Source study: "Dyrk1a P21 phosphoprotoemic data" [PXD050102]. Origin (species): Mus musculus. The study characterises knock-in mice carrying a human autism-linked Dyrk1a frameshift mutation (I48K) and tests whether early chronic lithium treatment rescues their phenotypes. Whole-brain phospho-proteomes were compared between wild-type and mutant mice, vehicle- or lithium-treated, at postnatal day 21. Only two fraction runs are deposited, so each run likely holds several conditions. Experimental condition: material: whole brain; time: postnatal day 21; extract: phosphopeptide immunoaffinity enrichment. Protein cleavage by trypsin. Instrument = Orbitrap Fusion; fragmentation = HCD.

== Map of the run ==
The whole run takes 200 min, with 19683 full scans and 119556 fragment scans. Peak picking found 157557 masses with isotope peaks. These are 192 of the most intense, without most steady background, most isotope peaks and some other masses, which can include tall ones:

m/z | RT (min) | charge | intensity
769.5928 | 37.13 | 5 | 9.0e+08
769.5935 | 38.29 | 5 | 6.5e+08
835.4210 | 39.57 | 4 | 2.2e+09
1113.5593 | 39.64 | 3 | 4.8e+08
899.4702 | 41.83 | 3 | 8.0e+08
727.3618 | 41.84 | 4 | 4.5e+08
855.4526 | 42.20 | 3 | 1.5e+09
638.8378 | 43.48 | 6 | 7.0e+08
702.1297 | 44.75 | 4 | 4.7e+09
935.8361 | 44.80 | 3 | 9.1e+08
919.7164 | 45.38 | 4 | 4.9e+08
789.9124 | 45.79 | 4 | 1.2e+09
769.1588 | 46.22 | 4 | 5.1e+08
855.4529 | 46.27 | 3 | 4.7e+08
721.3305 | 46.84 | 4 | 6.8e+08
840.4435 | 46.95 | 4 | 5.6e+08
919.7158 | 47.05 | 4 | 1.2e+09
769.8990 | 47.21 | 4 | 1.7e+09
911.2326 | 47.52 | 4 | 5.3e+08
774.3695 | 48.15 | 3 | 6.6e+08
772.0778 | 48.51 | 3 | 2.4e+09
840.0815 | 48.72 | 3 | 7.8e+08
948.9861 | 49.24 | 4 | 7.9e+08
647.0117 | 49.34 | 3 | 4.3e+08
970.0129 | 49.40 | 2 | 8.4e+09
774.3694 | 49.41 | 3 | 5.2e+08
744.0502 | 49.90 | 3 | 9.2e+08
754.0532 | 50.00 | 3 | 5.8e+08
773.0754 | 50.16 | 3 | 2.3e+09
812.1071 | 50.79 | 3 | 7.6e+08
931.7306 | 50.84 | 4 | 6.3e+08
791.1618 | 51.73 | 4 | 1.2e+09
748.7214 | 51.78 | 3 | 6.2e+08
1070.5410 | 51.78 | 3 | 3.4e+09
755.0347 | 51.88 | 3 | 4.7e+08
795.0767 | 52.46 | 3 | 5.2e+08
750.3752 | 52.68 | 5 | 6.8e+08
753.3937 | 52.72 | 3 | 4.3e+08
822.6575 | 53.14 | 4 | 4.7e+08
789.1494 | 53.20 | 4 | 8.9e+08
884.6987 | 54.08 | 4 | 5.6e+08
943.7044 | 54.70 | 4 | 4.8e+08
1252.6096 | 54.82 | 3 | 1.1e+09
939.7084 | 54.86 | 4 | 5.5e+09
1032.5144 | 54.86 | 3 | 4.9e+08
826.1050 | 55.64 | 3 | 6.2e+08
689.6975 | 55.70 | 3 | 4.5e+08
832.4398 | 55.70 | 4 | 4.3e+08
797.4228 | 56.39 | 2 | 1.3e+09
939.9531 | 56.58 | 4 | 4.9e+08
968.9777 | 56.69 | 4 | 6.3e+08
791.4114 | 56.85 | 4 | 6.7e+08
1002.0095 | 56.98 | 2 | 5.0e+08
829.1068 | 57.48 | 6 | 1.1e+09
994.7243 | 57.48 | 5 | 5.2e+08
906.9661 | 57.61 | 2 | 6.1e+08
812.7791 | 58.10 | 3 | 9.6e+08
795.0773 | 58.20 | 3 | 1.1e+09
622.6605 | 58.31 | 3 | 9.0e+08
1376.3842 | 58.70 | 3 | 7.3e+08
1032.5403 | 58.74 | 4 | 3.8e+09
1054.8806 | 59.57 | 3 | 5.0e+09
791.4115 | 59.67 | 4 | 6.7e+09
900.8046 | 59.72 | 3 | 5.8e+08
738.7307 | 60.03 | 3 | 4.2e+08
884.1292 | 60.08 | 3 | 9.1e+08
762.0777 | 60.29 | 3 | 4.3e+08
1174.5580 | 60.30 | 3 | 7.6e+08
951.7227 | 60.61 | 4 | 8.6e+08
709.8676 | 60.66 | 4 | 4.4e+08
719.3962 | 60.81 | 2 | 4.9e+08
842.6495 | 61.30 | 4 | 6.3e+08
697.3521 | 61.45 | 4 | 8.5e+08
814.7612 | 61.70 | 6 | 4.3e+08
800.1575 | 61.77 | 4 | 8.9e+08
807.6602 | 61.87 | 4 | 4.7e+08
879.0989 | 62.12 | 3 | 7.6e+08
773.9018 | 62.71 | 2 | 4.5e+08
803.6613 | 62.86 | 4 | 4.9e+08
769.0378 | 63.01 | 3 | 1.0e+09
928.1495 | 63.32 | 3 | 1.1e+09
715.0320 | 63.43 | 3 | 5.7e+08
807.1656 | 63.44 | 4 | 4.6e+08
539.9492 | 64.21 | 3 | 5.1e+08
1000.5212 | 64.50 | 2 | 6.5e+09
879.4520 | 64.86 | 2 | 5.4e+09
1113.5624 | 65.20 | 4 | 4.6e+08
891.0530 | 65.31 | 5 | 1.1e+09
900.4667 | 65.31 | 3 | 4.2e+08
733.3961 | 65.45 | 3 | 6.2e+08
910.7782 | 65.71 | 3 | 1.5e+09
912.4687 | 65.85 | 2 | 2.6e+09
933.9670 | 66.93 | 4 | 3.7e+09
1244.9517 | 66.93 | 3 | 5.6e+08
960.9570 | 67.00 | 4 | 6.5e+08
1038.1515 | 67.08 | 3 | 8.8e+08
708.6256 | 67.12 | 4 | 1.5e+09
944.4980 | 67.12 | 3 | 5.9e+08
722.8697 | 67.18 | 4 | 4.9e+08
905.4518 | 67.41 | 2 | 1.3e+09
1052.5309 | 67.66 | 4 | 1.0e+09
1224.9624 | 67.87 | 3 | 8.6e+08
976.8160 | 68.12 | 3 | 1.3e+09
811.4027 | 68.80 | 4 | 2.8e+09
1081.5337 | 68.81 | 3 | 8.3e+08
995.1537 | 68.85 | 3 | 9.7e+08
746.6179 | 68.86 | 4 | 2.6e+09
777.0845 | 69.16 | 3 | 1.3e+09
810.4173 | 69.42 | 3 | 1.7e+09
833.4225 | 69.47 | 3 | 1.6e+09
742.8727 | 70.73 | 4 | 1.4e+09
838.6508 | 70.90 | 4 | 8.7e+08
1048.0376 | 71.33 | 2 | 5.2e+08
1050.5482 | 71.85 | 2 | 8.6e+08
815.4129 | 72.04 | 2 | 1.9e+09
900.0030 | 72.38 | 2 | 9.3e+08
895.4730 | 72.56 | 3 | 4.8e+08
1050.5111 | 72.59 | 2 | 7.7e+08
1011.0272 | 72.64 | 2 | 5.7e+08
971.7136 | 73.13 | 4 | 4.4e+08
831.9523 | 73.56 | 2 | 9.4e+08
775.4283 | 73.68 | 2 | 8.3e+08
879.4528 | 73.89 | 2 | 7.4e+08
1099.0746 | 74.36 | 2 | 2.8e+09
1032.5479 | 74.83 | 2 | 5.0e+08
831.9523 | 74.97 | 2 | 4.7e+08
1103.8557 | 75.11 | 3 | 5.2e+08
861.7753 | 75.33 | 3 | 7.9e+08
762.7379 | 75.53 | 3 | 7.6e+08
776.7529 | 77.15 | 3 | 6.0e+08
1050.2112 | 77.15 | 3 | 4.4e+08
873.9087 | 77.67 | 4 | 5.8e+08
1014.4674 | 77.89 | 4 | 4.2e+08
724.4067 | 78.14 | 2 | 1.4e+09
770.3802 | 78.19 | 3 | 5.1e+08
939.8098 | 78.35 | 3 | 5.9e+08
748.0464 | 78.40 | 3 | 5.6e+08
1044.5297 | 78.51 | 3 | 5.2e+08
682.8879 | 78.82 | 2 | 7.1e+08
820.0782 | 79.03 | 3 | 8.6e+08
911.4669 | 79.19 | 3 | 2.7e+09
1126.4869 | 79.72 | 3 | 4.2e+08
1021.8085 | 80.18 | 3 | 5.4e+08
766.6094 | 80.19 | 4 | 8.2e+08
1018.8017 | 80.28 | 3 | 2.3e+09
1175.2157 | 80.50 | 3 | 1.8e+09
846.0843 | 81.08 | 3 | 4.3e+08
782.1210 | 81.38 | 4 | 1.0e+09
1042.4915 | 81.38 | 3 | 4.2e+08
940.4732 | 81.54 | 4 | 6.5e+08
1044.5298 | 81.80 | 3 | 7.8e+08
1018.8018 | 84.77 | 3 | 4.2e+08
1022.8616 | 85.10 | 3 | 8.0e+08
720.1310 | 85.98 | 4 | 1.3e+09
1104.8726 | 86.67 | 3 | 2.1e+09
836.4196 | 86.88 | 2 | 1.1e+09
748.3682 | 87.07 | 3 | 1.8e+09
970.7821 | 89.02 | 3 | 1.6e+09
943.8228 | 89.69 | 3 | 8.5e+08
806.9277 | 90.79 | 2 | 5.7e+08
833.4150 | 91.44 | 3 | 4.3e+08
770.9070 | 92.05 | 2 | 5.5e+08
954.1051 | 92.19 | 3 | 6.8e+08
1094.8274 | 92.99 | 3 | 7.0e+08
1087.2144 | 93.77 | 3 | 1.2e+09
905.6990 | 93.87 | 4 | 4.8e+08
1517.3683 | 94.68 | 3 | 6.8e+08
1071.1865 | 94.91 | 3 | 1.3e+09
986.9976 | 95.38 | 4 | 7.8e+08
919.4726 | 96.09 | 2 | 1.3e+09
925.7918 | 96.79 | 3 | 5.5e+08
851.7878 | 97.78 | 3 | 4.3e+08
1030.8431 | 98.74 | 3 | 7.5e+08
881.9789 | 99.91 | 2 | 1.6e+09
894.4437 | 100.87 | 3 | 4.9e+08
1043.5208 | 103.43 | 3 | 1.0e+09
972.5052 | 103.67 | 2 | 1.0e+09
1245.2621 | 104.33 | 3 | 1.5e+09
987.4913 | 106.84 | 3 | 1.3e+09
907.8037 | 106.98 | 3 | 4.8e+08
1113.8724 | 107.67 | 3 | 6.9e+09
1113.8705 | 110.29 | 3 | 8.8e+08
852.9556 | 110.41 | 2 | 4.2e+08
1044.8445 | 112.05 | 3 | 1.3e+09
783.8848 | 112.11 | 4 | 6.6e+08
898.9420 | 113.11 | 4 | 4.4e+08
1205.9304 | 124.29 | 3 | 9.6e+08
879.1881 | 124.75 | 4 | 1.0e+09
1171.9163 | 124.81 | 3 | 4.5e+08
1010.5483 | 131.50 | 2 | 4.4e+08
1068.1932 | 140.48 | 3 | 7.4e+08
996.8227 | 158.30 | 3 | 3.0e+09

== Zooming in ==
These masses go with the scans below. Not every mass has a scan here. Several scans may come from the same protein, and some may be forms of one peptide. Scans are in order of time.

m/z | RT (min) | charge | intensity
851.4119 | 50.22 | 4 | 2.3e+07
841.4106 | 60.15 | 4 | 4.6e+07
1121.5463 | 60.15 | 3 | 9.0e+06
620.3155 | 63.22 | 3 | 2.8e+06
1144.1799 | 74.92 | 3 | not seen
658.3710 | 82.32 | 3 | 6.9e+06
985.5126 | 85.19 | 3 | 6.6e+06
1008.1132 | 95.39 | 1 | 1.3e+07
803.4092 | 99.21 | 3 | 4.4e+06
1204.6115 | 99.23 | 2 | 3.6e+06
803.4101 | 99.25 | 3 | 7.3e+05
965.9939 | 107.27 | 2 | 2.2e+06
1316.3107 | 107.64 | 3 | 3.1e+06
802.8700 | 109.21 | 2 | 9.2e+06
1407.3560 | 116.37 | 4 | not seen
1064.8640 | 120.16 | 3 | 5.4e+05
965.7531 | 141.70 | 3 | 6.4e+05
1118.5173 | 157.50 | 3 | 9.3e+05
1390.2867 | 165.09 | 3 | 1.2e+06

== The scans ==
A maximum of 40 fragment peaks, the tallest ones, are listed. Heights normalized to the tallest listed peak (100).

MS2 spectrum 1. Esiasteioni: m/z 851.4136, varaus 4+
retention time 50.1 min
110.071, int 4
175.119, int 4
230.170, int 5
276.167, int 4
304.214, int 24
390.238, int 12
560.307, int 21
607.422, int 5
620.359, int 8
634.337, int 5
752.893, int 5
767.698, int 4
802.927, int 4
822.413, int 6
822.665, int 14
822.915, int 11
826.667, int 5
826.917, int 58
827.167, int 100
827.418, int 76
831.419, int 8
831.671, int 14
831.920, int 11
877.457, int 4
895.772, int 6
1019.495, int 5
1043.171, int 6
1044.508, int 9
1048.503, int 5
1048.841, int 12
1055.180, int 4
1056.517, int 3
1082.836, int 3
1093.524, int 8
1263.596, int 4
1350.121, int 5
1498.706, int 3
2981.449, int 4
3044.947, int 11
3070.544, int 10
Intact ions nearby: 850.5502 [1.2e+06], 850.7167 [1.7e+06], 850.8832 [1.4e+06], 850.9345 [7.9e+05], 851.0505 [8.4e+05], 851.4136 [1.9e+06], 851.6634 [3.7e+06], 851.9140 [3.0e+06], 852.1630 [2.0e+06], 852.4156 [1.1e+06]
Fragment annotation:
y10^2 827.418
y16^2 1263.596
y14-H3PO4^2 1093.524
precursor-H3PO4^4 826.917
Imm-H 110.071
precursor-H3PO4^4 13C 827.167
Top candidate: [TMTpro]-QLTTENQFYC[Carbamidomethyl]C[Carbamidomethyl]RNC[Carbamidomethyl]HLLIES[Phospho]K[TMTpro], 30% or another sequence or form, 70%
Protein: cDNA sequence BC061237 (BC061237, Q6P8I2), if the peptide is right

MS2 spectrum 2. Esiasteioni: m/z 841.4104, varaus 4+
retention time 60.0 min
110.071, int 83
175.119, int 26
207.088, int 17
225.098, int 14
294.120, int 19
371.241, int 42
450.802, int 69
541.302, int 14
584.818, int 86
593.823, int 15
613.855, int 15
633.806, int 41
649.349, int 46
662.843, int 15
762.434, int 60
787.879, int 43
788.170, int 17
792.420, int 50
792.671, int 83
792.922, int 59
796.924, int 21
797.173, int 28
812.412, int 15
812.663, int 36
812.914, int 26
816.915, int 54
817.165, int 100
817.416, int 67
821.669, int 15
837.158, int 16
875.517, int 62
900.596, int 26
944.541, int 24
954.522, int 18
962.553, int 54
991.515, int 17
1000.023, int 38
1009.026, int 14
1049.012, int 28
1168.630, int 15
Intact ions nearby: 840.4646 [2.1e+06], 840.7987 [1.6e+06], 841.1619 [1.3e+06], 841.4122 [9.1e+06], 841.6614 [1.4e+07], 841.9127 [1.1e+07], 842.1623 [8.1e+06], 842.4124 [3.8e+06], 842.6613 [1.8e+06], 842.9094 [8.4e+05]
Fragment annotation:
y1 175.119
y3 371.241
y5 900.596
y5^2 450.802
y8^2 662.843
y16^2 1049.012
b4 649.349
b5 762.434
b6 875.517
b7 962.553
b9^2 633.806
y8-H3PO4^2 613.855
y16-H3PO4^2 1000.023
b7-H2O 944.541
b8-H2O^2 541.302
b9-H3PO4 1168.630
b9-H3PO4^2 584.818
precursor-H3PO4^4 816.915
precursor-NH3^4 837.158
SH-H2O internal 207.088
SH internal 225.098
Imm-H 110.071
precursor-H3PO4^4 13C 817.165
precursor-H3PO4^4 13C2 817.416
Top candidate: [TMTpro]-EGASLLSHS[Phospho]PGTSSQSQPC[Carbamidomethyl]S[Phospho]PK[TMTpro]PVR, 75% or [TMTpro]-EGASLLS[Phospho]HSPGTSSQSQPC[Carbamidomethyl]S[Phospho]PK[TMTpro]PVR, 15%
Too few site-determining ions to place the modification firmly.
Protein: mRNA (2'-O-methyladenosine-N(6)-)-methyltransferase (Pcif1, P59114)

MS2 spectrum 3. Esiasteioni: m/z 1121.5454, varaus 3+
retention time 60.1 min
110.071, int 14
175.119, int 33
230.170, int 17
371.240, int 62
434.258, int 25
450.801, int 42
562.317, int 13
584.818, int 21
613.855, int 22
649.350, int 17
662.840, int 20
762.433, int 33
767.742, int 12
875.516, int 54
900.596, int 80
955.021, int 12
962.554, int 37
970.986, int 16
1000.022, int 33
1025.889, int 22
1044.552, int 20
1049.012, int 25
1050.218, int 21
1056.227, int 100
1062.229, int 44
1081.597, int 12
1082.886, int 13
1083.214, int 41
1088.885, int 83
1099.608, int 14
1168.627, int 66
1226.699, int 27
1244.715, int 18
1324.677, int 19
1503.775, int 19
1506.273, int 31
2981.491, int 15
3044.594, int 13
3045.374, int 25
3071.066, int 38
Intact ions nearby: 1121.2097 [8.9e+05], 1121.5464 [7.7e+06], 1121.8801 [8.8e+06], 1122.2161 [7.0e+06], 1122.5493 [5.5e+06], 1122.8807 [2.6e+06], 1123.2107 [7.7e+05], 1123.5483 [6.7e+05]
Fragment annotation:
y1 175.119
y3 371.240
y5 900.596
y5^2 450.801
y8 1324.677
y8^2 662.840
y16^2 1049.012
b1 434.258
b3 562.317
b4 649.350
b5 762.433
b6 875.516
b7 962.554
b8 1099.608
y8-H3PO4 1226.699
y8-H3PO4^2 613.855
y16-H3PO4^2 1000.022
b8-H2O 1081.597
b9-H3PO4 1168.627
b9-H3PO4^2 584.818
b17-H3PO4^2 970.986
precursor-H3PO4^3 1088.885
Imm-H 110.071
Top candidate: [TMTpro]-EGASLLSHS[Phospho]PGTSSQSQPC[Carbamidomethyl]S[Phospho]PK[TMTpro]PVR, 99%
Protein: mRNA (2'-O-methyladenosine-N(6)-)-methyltransferase (Pcif1, P59114)

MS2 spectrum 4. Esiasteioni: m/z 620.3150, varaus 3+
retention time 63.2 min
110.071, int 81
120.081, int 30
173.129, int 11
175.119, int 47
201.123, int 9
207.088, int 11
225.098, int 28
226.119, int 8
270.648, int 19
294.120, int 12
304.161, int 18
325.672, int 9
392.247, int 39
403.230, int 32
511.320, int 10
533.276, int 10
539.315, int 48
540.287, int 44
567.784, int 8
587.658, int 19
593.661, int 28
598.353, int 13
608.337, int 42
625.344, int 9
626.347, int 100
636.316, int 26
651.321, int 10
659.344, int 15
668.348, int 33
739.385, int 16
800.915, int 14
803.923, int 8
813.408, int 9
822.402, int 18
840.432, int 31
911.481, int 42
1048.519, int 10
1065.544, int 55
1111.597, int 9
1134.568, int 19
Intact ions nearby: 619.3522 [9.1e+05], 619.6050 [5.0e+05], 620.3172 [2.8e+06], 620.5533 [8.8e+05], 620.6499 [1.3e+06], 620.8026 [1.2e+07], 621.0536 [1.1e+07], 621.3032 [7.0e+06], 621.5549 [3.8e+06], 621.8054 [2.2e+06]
Fragment annotation:
y1 175.119
y2 304.161
b1 392.247
precursor-H3PO4^3 587.658
Top candidate: [TMTpro]-SRSDNALNLVT[Phospho]ER, 25% or [TMTpro]-SRS[Phospho]DNALNLVTER, 25% or [TMTpro]-SFS[Phospho]QRGSLAVHER isolated at M+1, 20% or another sequence or form, 30%
Protein: Prickle-like protein 1 (Prickle1, Q3U5C7), if the peptide is right

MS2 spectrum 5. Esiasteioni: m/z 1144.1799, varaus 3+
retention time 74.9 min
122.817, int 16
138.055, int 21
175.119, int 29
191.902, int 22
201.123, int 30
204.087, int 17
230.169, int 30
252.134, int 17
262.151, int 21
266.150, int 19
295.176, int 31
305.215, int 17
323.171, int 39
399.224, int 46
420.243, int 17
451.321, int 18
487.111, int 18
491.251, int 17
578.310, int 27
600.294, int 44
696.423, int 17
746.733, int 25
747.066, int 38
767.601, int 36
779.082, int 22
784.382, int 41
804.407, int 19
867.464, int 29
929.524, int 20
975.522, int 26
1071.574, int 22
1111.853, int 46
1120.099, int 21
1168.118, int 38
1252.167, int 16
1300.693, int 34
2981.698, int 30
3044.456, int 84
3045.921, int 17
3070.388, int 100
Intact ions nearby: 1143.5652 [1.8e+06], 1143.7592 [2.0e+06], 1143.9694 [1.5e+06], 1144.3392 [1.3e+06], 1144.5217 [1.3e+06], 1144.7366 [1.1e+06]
Fragment annotation:
y1 175.119
y5 600.294
b5 929.524
tag ion 305.215
Top candidate: [TMTpro]-C[Carbamidomethyl]HTLLS[Phospho]PVTEESGEEGTNSEISSPPAC[Carbamidomethyl]R isolated at M+2, 20% or [TMTpro]-C[Carbamidomethyl]HTLLSPVTEESGEEGTNSEISS[Phospho]PPAC[Carbamidomethyl]R isolated at M+2, 15% or [TMTpro]-DVAGPQSESDLEESGPAAEWS[Phospho]GDGSGSLRR, 15% or another sequence or form, 50%
Protein: Nesprin-1 (Syne1, Q6ZWR6), if the peptide is right

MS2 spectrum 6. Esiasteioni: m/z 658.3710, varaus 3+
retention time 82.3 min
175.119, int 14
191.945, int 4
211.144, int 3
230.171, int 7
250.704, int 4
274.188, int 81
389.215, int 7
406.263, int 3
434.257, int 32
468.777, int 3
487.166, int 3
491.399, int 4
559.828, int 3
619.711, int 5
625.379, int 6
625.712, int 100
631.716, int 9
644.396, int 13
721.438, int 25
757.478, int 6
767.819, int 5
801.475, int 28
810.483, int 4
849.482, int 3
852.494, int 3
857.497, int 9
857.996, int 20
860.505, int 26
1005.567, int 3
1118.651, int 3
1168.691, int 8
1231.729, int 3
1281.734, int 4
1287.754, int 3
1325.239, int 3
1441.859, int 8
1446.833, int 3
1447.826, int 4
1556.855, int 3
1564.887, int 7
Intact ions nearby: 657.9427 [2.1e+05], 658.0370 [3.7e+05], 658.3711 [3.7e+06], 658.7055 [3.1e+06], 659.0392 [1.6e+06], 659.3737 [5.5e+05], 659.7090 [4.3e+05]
Fragment annotation:
y1 175.119
y2 274.188
y3 389.215
y5^2 468.777
b1 434.257
b3 644.396
b4 757.478
y6-H3PO4 1005.567
y7-H3PO4 1118.651
y7-H3PO4^2 559.828
y8-H3PO4 1231.729
y10-H3PO4 1441.859
y10-H3PO4^2 721.438
b9-H3PO4^2 801.475
a1 406.263
precursor-H3PO4^3 625.712
PL internal 211.144
Top candidate: [TMTpro]-EPLIIS[Phospho]K[TMTpro]DDVR, 99%
Protein: Cadherin 9 (Cdh9, F8WHU6)

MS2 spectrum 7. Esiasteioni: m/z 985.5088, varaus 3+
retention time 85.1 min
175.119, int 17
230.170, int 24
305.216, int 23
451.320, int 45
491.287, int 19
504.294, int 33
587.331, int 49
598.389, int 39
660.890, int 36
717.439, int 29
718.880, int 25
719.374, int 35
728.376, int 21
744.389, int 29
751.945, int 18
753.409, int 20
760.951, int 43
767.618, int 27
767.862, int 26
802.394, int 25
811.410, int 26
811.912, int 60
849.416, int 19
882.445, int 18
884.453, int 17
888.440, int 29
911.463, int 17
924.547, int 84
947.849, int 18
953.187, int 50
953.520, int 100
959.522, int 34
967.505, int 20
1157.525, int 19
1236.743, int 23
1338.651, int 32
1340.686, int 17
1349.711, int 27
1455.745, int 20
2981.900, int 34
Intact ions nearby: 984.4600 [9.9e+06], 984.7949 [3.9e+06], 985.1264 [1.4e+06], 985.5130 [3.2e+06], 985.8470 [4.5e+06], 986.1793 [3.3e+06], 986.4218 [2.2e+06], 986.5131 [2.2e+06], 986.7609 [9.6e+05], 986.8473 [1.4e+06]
Fragment annotation:
y1 451.320
y2 598.389
y5 924.547
b11 1455.745
b11^2 728.376
b11-H2O^2 719.374
b13-H3PO4^2 811.410
tag ion 305.216
Top candidate: [TMTpro]-EASRPPEEPSAPS[Phospho]PTLPTQFK[TMTpro], 85% or another sequence or form, 15%
Protein: Negative elongation factor A (Nelfa, Q8BG30)

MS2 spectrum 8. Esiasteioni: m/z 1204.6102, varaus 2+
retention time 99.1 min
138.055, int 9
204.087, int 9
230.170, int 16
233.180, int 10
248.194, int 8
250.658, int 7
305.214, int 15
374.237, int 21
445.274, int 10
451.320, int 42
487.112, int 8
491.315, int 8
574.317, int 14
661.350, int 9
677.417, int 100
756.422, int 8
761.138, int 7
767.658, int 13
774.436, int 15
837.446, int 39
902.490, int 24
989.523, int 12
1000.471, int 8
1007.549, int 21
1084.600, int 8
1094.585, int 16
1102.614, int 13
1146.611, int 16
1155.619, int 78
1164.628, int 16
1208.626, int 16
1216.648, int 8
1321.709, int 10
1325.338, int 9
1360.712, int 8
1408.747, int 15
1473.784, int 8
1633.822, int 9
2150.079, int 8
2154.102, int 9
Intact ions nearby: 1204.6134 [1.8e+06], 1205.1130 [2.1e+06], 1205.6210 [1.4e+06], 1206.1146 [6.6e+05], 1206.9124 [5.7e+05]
Fragment annotation:
y1 451.320
y3 677.417
y4 837.446
y6 1007.549
y7 1094.585
y8 1208.626
y9 1321.709
y10 1408.747
b6 1000.471
b2-H3PO4 445.274
b3-H3PO4 574.317
b5-H3PO4 774.436
b6-H3PO4 902.490
b7-H3PO4 989.523
b8-H3PO4 1102.614
b9-H3PO4 1216.648
b11-H3PO4 1360.712
b12-H3PO4 1473.784
b13-H3PO4 1633.822
precursor-H3PO4^2 1155.619
tag ion 305.214
Top candidate: [TMTpro]-S[Phospho]AESLQSLNSGLC[Carbamidomethyl]PEK[TMTpro], 99%
Protein: Prickle-like protein 1 (Prickle1, Q3U5C7)

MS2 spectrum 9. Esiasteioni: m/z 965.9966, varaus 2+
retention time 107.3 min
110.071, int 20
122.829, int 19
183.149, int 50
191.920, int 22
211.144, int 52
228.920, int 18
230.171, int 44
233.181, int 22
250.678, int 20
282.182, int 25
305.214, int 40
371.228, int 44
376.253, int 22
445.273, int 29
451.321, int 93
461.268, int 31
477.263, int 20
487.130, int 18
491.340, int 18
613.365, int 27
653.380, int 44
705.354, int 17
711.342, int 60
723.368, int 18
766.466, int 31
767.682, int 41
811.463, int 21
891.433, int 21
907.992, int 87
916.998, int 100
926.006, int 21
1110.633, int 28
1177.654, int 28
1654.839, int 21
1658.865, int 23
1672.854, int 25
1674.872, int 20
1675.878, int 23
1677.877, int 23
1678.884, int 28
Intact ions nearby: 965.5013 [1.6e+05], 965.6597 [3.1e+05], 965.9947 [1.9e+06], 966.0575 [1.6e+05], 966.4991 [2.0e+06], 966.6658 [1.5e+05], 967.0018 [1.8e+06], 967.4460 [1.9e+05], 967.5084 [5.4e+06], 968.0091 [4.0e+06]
Fragment annotation:
y1 451.321
y3 653.380
y4 766.466
y8 1110.633
b2-H3PO4 461.268
b4-H3PO4 723.368
precursor-H3PO4^2 916.998
tag ion 305.214
Top candidate: [TMTpro]-S[Phospho]SFDGSSLLSDK[TMTpro], 45% or [TMTpro]-SS[Phospho]FDGSSLLSDK[TMTpro], 45%
Too few site-determining ions to place the modification firmly.
Protein: GRAM domain-containing protein 2B (Gramd2b, Q6PEM6)

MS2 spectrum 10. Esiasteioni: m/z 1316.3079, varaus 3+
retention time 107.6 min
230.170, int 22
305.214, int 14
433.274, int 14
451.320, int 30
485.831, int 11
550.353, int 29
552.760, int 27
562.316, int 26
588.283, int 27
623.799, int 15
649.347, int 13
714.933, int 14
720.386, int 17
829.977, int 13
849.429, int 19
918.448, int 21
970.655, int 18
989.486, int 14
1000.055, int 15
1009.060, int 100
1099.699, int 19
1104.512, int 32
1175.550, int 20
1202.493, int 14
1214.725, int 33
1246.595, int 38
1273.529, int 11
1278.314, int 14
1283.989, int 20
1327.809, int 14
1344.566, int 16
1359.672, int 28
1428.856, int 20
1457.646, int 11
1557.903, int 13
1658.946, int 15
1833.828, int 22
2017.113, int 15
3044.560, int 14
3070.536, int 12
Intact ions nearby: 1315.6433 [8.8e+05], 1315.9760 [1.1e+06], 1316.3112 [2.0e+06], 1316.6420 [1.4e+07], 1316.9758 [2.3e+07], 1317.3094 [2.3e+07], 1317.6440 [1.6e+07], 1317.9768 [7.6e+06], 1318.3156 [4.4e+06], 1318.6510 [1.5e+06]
Fragment annotation:
b5 918.448
b6 989.486
b7 1104.512
tag ion 305.214
Top candidate: [TMTpro]-WQDPSADGMPSPQPSSNPSLSLPQPLRSERS[Phospho]GR isolated at M+1, 15% or [TMTpro]-WQDPSADGMPS[Phospho]PQPSSNPSLSLPQPLRSERSGR isolated at M+1, 15% or [TMTpro]-WQDPSADGMPSPQPSSNPSLSLPQPLRS[Phospho]ERSGR isolated at M+1, 10% or [TMTpro]-WQDPSADGMPSPQPSSNPSLS[Phospho]LPQPLRSERSGR isolated at M+1, 5% or another sequence or form, 55%
Too few site-determining ions to place the modification firmly.
Protein: Nesprin-1 (Syne1, Q6ZWR6), if the peptide is right

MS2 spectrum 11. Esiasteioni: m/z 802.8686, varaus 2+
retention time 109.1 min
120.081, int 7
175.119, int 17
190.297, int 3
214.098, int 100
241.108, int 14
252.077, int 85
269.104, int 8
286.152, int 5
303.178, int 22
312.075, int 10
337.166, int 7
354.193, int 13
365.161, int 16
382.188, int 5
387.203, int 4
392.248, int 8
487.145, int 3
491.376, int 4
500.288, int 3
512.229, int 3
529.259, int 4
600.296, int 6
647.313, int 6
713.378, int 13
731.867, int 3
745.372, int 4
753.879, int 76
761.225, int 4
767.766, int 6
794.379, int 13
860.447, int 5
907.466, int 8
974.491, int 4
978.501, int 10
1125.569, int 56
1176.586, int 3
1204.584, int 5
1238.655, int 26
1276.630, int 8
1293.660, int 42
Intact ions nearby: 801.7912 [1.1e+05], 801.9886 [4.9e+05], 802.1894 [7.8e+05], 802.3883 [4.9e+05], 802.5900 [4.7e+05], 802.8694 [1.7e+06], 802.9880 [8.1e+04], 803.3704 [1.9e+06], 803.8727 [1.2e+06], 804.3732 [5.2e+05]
Fragment annotation: none
Top candidate: unassigned

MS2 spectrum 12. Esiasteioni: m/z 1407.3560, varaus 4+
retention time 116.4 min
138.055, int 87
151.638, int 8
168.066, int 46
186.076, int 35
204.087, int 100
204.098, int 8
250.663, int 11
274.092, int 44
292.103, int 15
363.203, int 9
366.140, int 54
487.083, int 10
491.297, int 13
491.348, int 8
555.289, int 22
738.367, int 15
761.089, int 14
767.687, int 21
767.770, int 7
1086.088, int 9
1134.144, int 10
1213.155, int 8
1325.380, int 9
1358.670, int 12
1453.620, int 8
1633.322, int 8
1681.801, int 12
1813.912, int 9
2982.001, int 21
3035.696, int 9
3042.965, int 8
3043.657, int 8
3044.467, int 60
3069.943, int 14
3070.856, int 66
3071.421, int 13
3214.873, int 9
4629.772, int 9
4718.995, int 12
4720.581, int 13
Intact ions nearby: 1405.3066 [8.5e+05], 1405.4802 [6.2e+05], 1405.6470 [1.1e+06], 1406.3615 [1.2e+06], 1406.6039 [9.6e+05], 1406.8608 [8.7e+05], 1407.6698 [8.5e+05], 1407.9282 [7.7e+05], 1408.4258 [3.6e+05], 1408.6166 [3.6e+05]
Fragment annotation: none
Top candidate: no confident match

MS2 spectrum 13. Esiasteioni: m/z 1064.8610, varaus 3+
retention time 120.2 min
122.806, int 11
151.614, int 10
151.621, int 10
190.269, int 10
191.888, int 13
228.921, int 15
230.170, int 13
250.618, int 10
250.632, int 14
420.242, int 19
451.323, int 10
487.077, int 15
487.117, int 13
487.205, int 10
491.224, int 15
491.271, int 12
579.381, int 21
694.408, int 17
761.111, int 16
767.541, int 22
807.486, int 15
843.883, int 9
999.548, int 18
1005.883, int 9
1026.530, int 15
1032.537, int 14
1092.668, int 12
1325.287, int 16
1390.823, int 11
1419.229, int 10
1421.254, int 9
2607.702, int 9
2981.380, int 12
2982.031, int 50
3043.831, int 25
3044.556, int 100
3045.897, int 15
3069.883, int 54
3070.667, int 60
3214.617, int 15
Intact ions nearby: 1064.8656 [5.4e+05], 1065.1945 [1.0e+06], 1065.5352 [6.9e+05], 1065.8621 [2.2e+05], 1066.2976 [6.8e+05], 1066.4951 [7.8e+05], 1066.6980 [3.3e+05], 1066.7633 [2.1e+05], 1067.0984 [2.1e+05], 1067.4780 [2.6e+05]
Fragment annotation:
y1 451.323
y2 579.381
y3 694.408
y4 807.486
y7 1092.668
y10 1390.823
b1 420.242
Top candidate: [TMTpro]-DGNS[Phospho]SK[TMTpro]GS[Phospho]EGDGQITAILDQK[TMTpro], 35% or [TMTpro]-DGNS[Phospho]S[Phospho]K[TMTpro]GSEGDGQITAILDQK[TMTpro], 30% or [TMTpro]-DGNSS[Phospho]K[TMTpro]GS[Phospho]EGDGQITAILDQK[TMTpro], 25%
Too few site-determining ions to place the modification firmly.
Protein: Protein RUFY3 (Rufy3, Q9D394)

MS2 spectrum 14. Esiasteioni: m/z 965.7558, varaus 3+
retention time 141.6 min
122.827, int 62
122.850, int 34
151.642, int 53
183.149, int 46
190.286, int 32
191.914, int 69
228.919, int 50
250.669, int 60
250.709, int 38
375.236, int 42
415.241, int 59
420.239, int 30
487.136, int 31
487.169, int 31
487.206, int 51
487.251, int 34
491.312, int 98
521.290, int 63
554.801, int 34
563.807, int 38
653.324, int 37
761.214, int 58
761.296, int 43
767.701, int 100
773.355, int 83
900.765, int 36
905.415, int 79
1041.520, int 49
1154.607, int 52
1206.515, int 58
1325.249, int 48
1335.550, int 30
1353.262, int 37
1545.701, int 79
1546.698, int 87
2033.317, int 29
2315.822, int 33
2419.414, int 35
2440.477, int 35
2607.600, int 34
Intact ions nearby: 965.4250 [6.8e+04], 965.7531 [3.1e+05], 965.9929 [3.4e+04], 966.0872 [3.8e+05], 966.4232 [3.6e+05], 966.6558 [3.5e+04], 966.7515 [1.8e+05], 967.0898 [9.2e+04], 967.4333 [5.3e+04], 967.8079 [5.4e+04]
Fragment annotation:
y3 375.236
y5 653.324
y7 905.415
y9 1206.515
y10 1335.550
y12 1545.701
y12^2 773.355
b1 420.239
b2 521.290
y12 13C 1546.698
Top candidate: [TMTpro]-DTPAS[Phospho]VDS[Phospho]IPLEWDHDYDLSR, 85% or another sequence or form, 15%
Protein: Nesprin-1 (Syne1, Q6ZWR6)

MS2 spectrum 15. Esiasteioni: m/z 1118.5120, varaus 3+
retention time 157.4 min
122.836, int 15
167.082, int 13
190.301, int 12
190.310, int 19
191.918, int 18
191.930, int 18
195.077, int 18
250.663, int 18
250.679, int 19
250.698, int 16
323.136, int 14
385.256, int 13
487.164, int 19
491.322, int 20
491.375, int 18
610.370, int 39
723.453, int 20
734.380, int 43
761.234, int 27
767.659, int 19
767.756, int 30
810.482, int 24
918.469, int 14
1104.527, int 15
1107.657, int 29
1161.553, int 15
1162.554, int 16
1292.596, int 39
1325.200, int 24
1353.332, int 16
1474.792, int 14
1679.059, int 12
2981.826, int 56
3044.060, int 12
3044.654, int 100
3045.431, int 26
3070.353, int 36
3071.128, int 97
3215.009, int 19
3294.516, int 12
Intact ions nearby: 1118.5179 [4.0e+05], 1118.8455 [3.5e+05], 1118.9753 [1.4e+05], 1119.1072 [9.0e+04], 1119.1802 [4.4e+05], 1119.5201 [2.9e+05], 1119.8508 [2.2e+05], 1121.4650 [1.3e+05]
Fragment annotation:
y3 385.256
y5 610.370
y6 723.453
y7 810.482
y10 1107.657
b3 734.380
b5 918.469
b7 1104.527
b8 1161.553
b9 1292.596
y14-H3PO4 1474.792
b8 13C 1162.554
Top candidate: [TMTpro]-WQDPSADGMPS[Phospho]PQPSS[Phospho]NPSLSLPQPLR, 45% or [TMTpro]-WQDPSADGMPS[Phospho]PQPS[Phospho]SNPSLSLPQPLR, 40% or another sequence or form, 15%
Too few site-determining ions to place the modification firmly.
Protein: Nesprin-1 (Syne1, Q6ZWR6)

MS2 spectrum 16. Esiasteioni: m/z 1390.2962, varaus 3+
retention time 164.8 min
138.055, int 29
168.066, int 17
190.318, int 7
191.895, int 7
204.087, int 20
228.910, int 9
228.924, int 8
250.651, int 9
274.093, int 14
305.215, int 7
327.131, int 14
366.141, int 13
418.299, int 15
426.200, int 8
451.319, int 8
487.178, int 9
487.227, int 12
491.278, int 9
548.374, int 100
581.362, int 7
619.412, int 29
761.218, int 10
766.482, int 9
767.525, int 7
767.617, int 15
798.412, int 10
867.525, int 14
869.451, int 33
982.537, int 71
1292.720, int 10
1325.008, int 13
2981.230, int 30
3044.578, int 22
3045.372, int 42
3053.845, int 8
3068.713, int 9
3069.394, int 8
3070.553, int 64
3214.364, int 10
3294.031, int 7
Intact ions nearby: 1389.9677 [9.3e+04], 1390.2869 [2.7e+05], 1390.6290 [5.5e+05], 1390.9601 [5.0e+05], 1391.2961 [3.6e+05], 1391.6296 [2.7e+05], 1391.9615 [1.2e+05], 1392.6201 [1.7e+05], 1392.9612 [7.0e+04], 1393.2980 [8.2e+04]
Fragment annotation:
y1 451.319
y2 548.374
y3 619.412
y4 766.482
y5 867.525
y9 1292.720
b1 418.299
b2 581.362
b4 798.412
b5 869.451
b6 982.537
PDN internal 327.131
PDNV internal 426.200
tag ion 305.215
Top candidate: [TMTpro]-IYGC[Carbamidomethyl]ALPPGGS[Phospho]EES[Phospho]EDEDDDYLPDNVTFAPK[TMTpro], 60% or [TMTpro]-IYGC[Carbamidomethyl]ALPPGGS[Phospho]EESEDEDDDY[Phospho]LPDNVTFAPK[TMTpro], 15% or [TMTpro]-IYGC[Carbamidomethyl]ALPPGGSEES[Phospho]EDEDDDY[Phospho]LPDNVTFAPK[TMTpro], 15%
Too few site-determining ions to place the modification firmly.
Protein: G patch domain-containing protein 1 (Gpatch1, Q9DBM1)

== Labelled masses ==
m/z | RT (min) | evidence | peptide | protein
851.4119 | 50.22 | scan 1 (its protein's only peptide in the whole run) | [TMTpro]-QLTTENQFYC[Carbamidomethyl]C[Carbamidomethyl]RNC[Carbamidomethyl]HLLIES[Phospho]K[TMTpro] (only a guess) | cDNA sequence BC061237 (Q6P8I2), if the peptide is right (rests on one peptide)
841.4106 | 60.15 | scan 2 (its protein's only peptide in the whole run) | [TMTpro]-EGASLLSHS[Phospho]PGTSSQSQPC[Carbamidomethyl]S[Phospho]PK[TMTpro]PVR (site uncertain) | Pcif1 (rests on one peptide)
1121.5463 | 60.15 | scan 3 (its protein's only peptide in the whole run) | [TMTpro]-EGASLLSHS[Phospho]PGTSSQSQPC[Carbamidomethyl]S[Phospho]PK[TMTpro]PVR | Pcif1 (rests on one peptide)
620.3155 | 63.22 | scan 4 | [TMTpro]-SRSDNALNLVT[Phospho]ER (only a guess) | Prickle1, if the peptide is right
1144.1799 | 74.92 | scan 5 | [TMTpro]-C[Carbamidomethyl]HTLLS[Phospho]PVTEESGEEGTNSEISSPPAC[Carbamidomethyl]R isolated at M+2 (only a guess) | Syne1, if the peptide is right
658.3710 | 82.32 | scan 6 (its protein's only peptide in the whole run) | [TMTpro]-EPLIIS[Phospho]K[TMTpro]DDVR | Cdh9 (rests on one peptide)
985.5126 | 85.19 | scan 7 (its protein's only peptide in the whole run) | [TMTpro]-EASRPPEEPSAPS[Phospho]PTLPTQFK[TMTpro] | Nelfa (rests on one peptide)
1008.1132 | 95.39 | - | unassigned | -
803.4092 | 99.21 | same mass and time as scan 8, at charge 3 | [TMTpro]-S[Phospho]AESLQSLNSGLC[Carbamidomethyl]PEK[TMTpro] | Prickle1
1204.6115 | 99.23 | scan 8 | [TMTpro]-S[Phospho]AESLQSLNSGLC[Carbamidomethyl]PEK[TMTpro] | Prickle1
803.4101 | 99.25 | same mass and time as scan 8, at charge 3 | [TMTpro]-S[Phospho]AESLQSLNSGLC[Carbamidomethyl]PEK[TMTpro] | Prickle1
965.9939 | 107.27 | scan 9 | [TMTpro]-S[Phospho]SFDGSSLLSDK[TMTpro] (site uncertain) | Gramd2b
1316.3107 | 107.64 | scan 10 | [TMTpro]-WQDPSADGMPSPQPSSNPSLSLPQPLRSERS[Phospho]GR isolated at M+1 (only a guess) | Syne1, if the peptide is right
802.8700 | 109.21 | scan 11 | unassigned | -
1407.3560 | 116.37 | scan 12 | unassigned | -
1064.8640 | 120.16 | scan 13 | [TMTpro]-DGNS[Phospho]SK[TMTpro]GS[Phospho]EGDGQITAILDQK[TMTpro] (site uncertain) | Rufy3
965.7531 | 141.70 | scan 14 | [TMTpro]-DTPAS[Phospho]VDS[Phospho]IPLEWDHDYDLSR | Syne1
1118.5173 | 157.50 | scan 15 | [TMTpro]-WQDPSADGMPS[Phospho]PQPSS[Phospho]NPSLSLPQPLR (site uncertain) | Syne1
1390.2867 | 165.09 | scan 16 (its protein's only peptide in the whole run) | [TMTpro]-IYGC[Carbamidomethyl]ALPPGGS[Phospho]EES[Phospho]EDEDDDYLPDNVTFAPK[TMTpro] (site uncertain) | Gpatch1 (rests on one peptide)

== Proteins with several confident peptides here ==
- Scans 14 and 15: 2 peptides of Nesprin-1 (Syne1, Q6ZWR6). These scans cover residues 8244-8270 and 8277-8297 of its 8799 residues. Scans 5 and 10 may belong here too.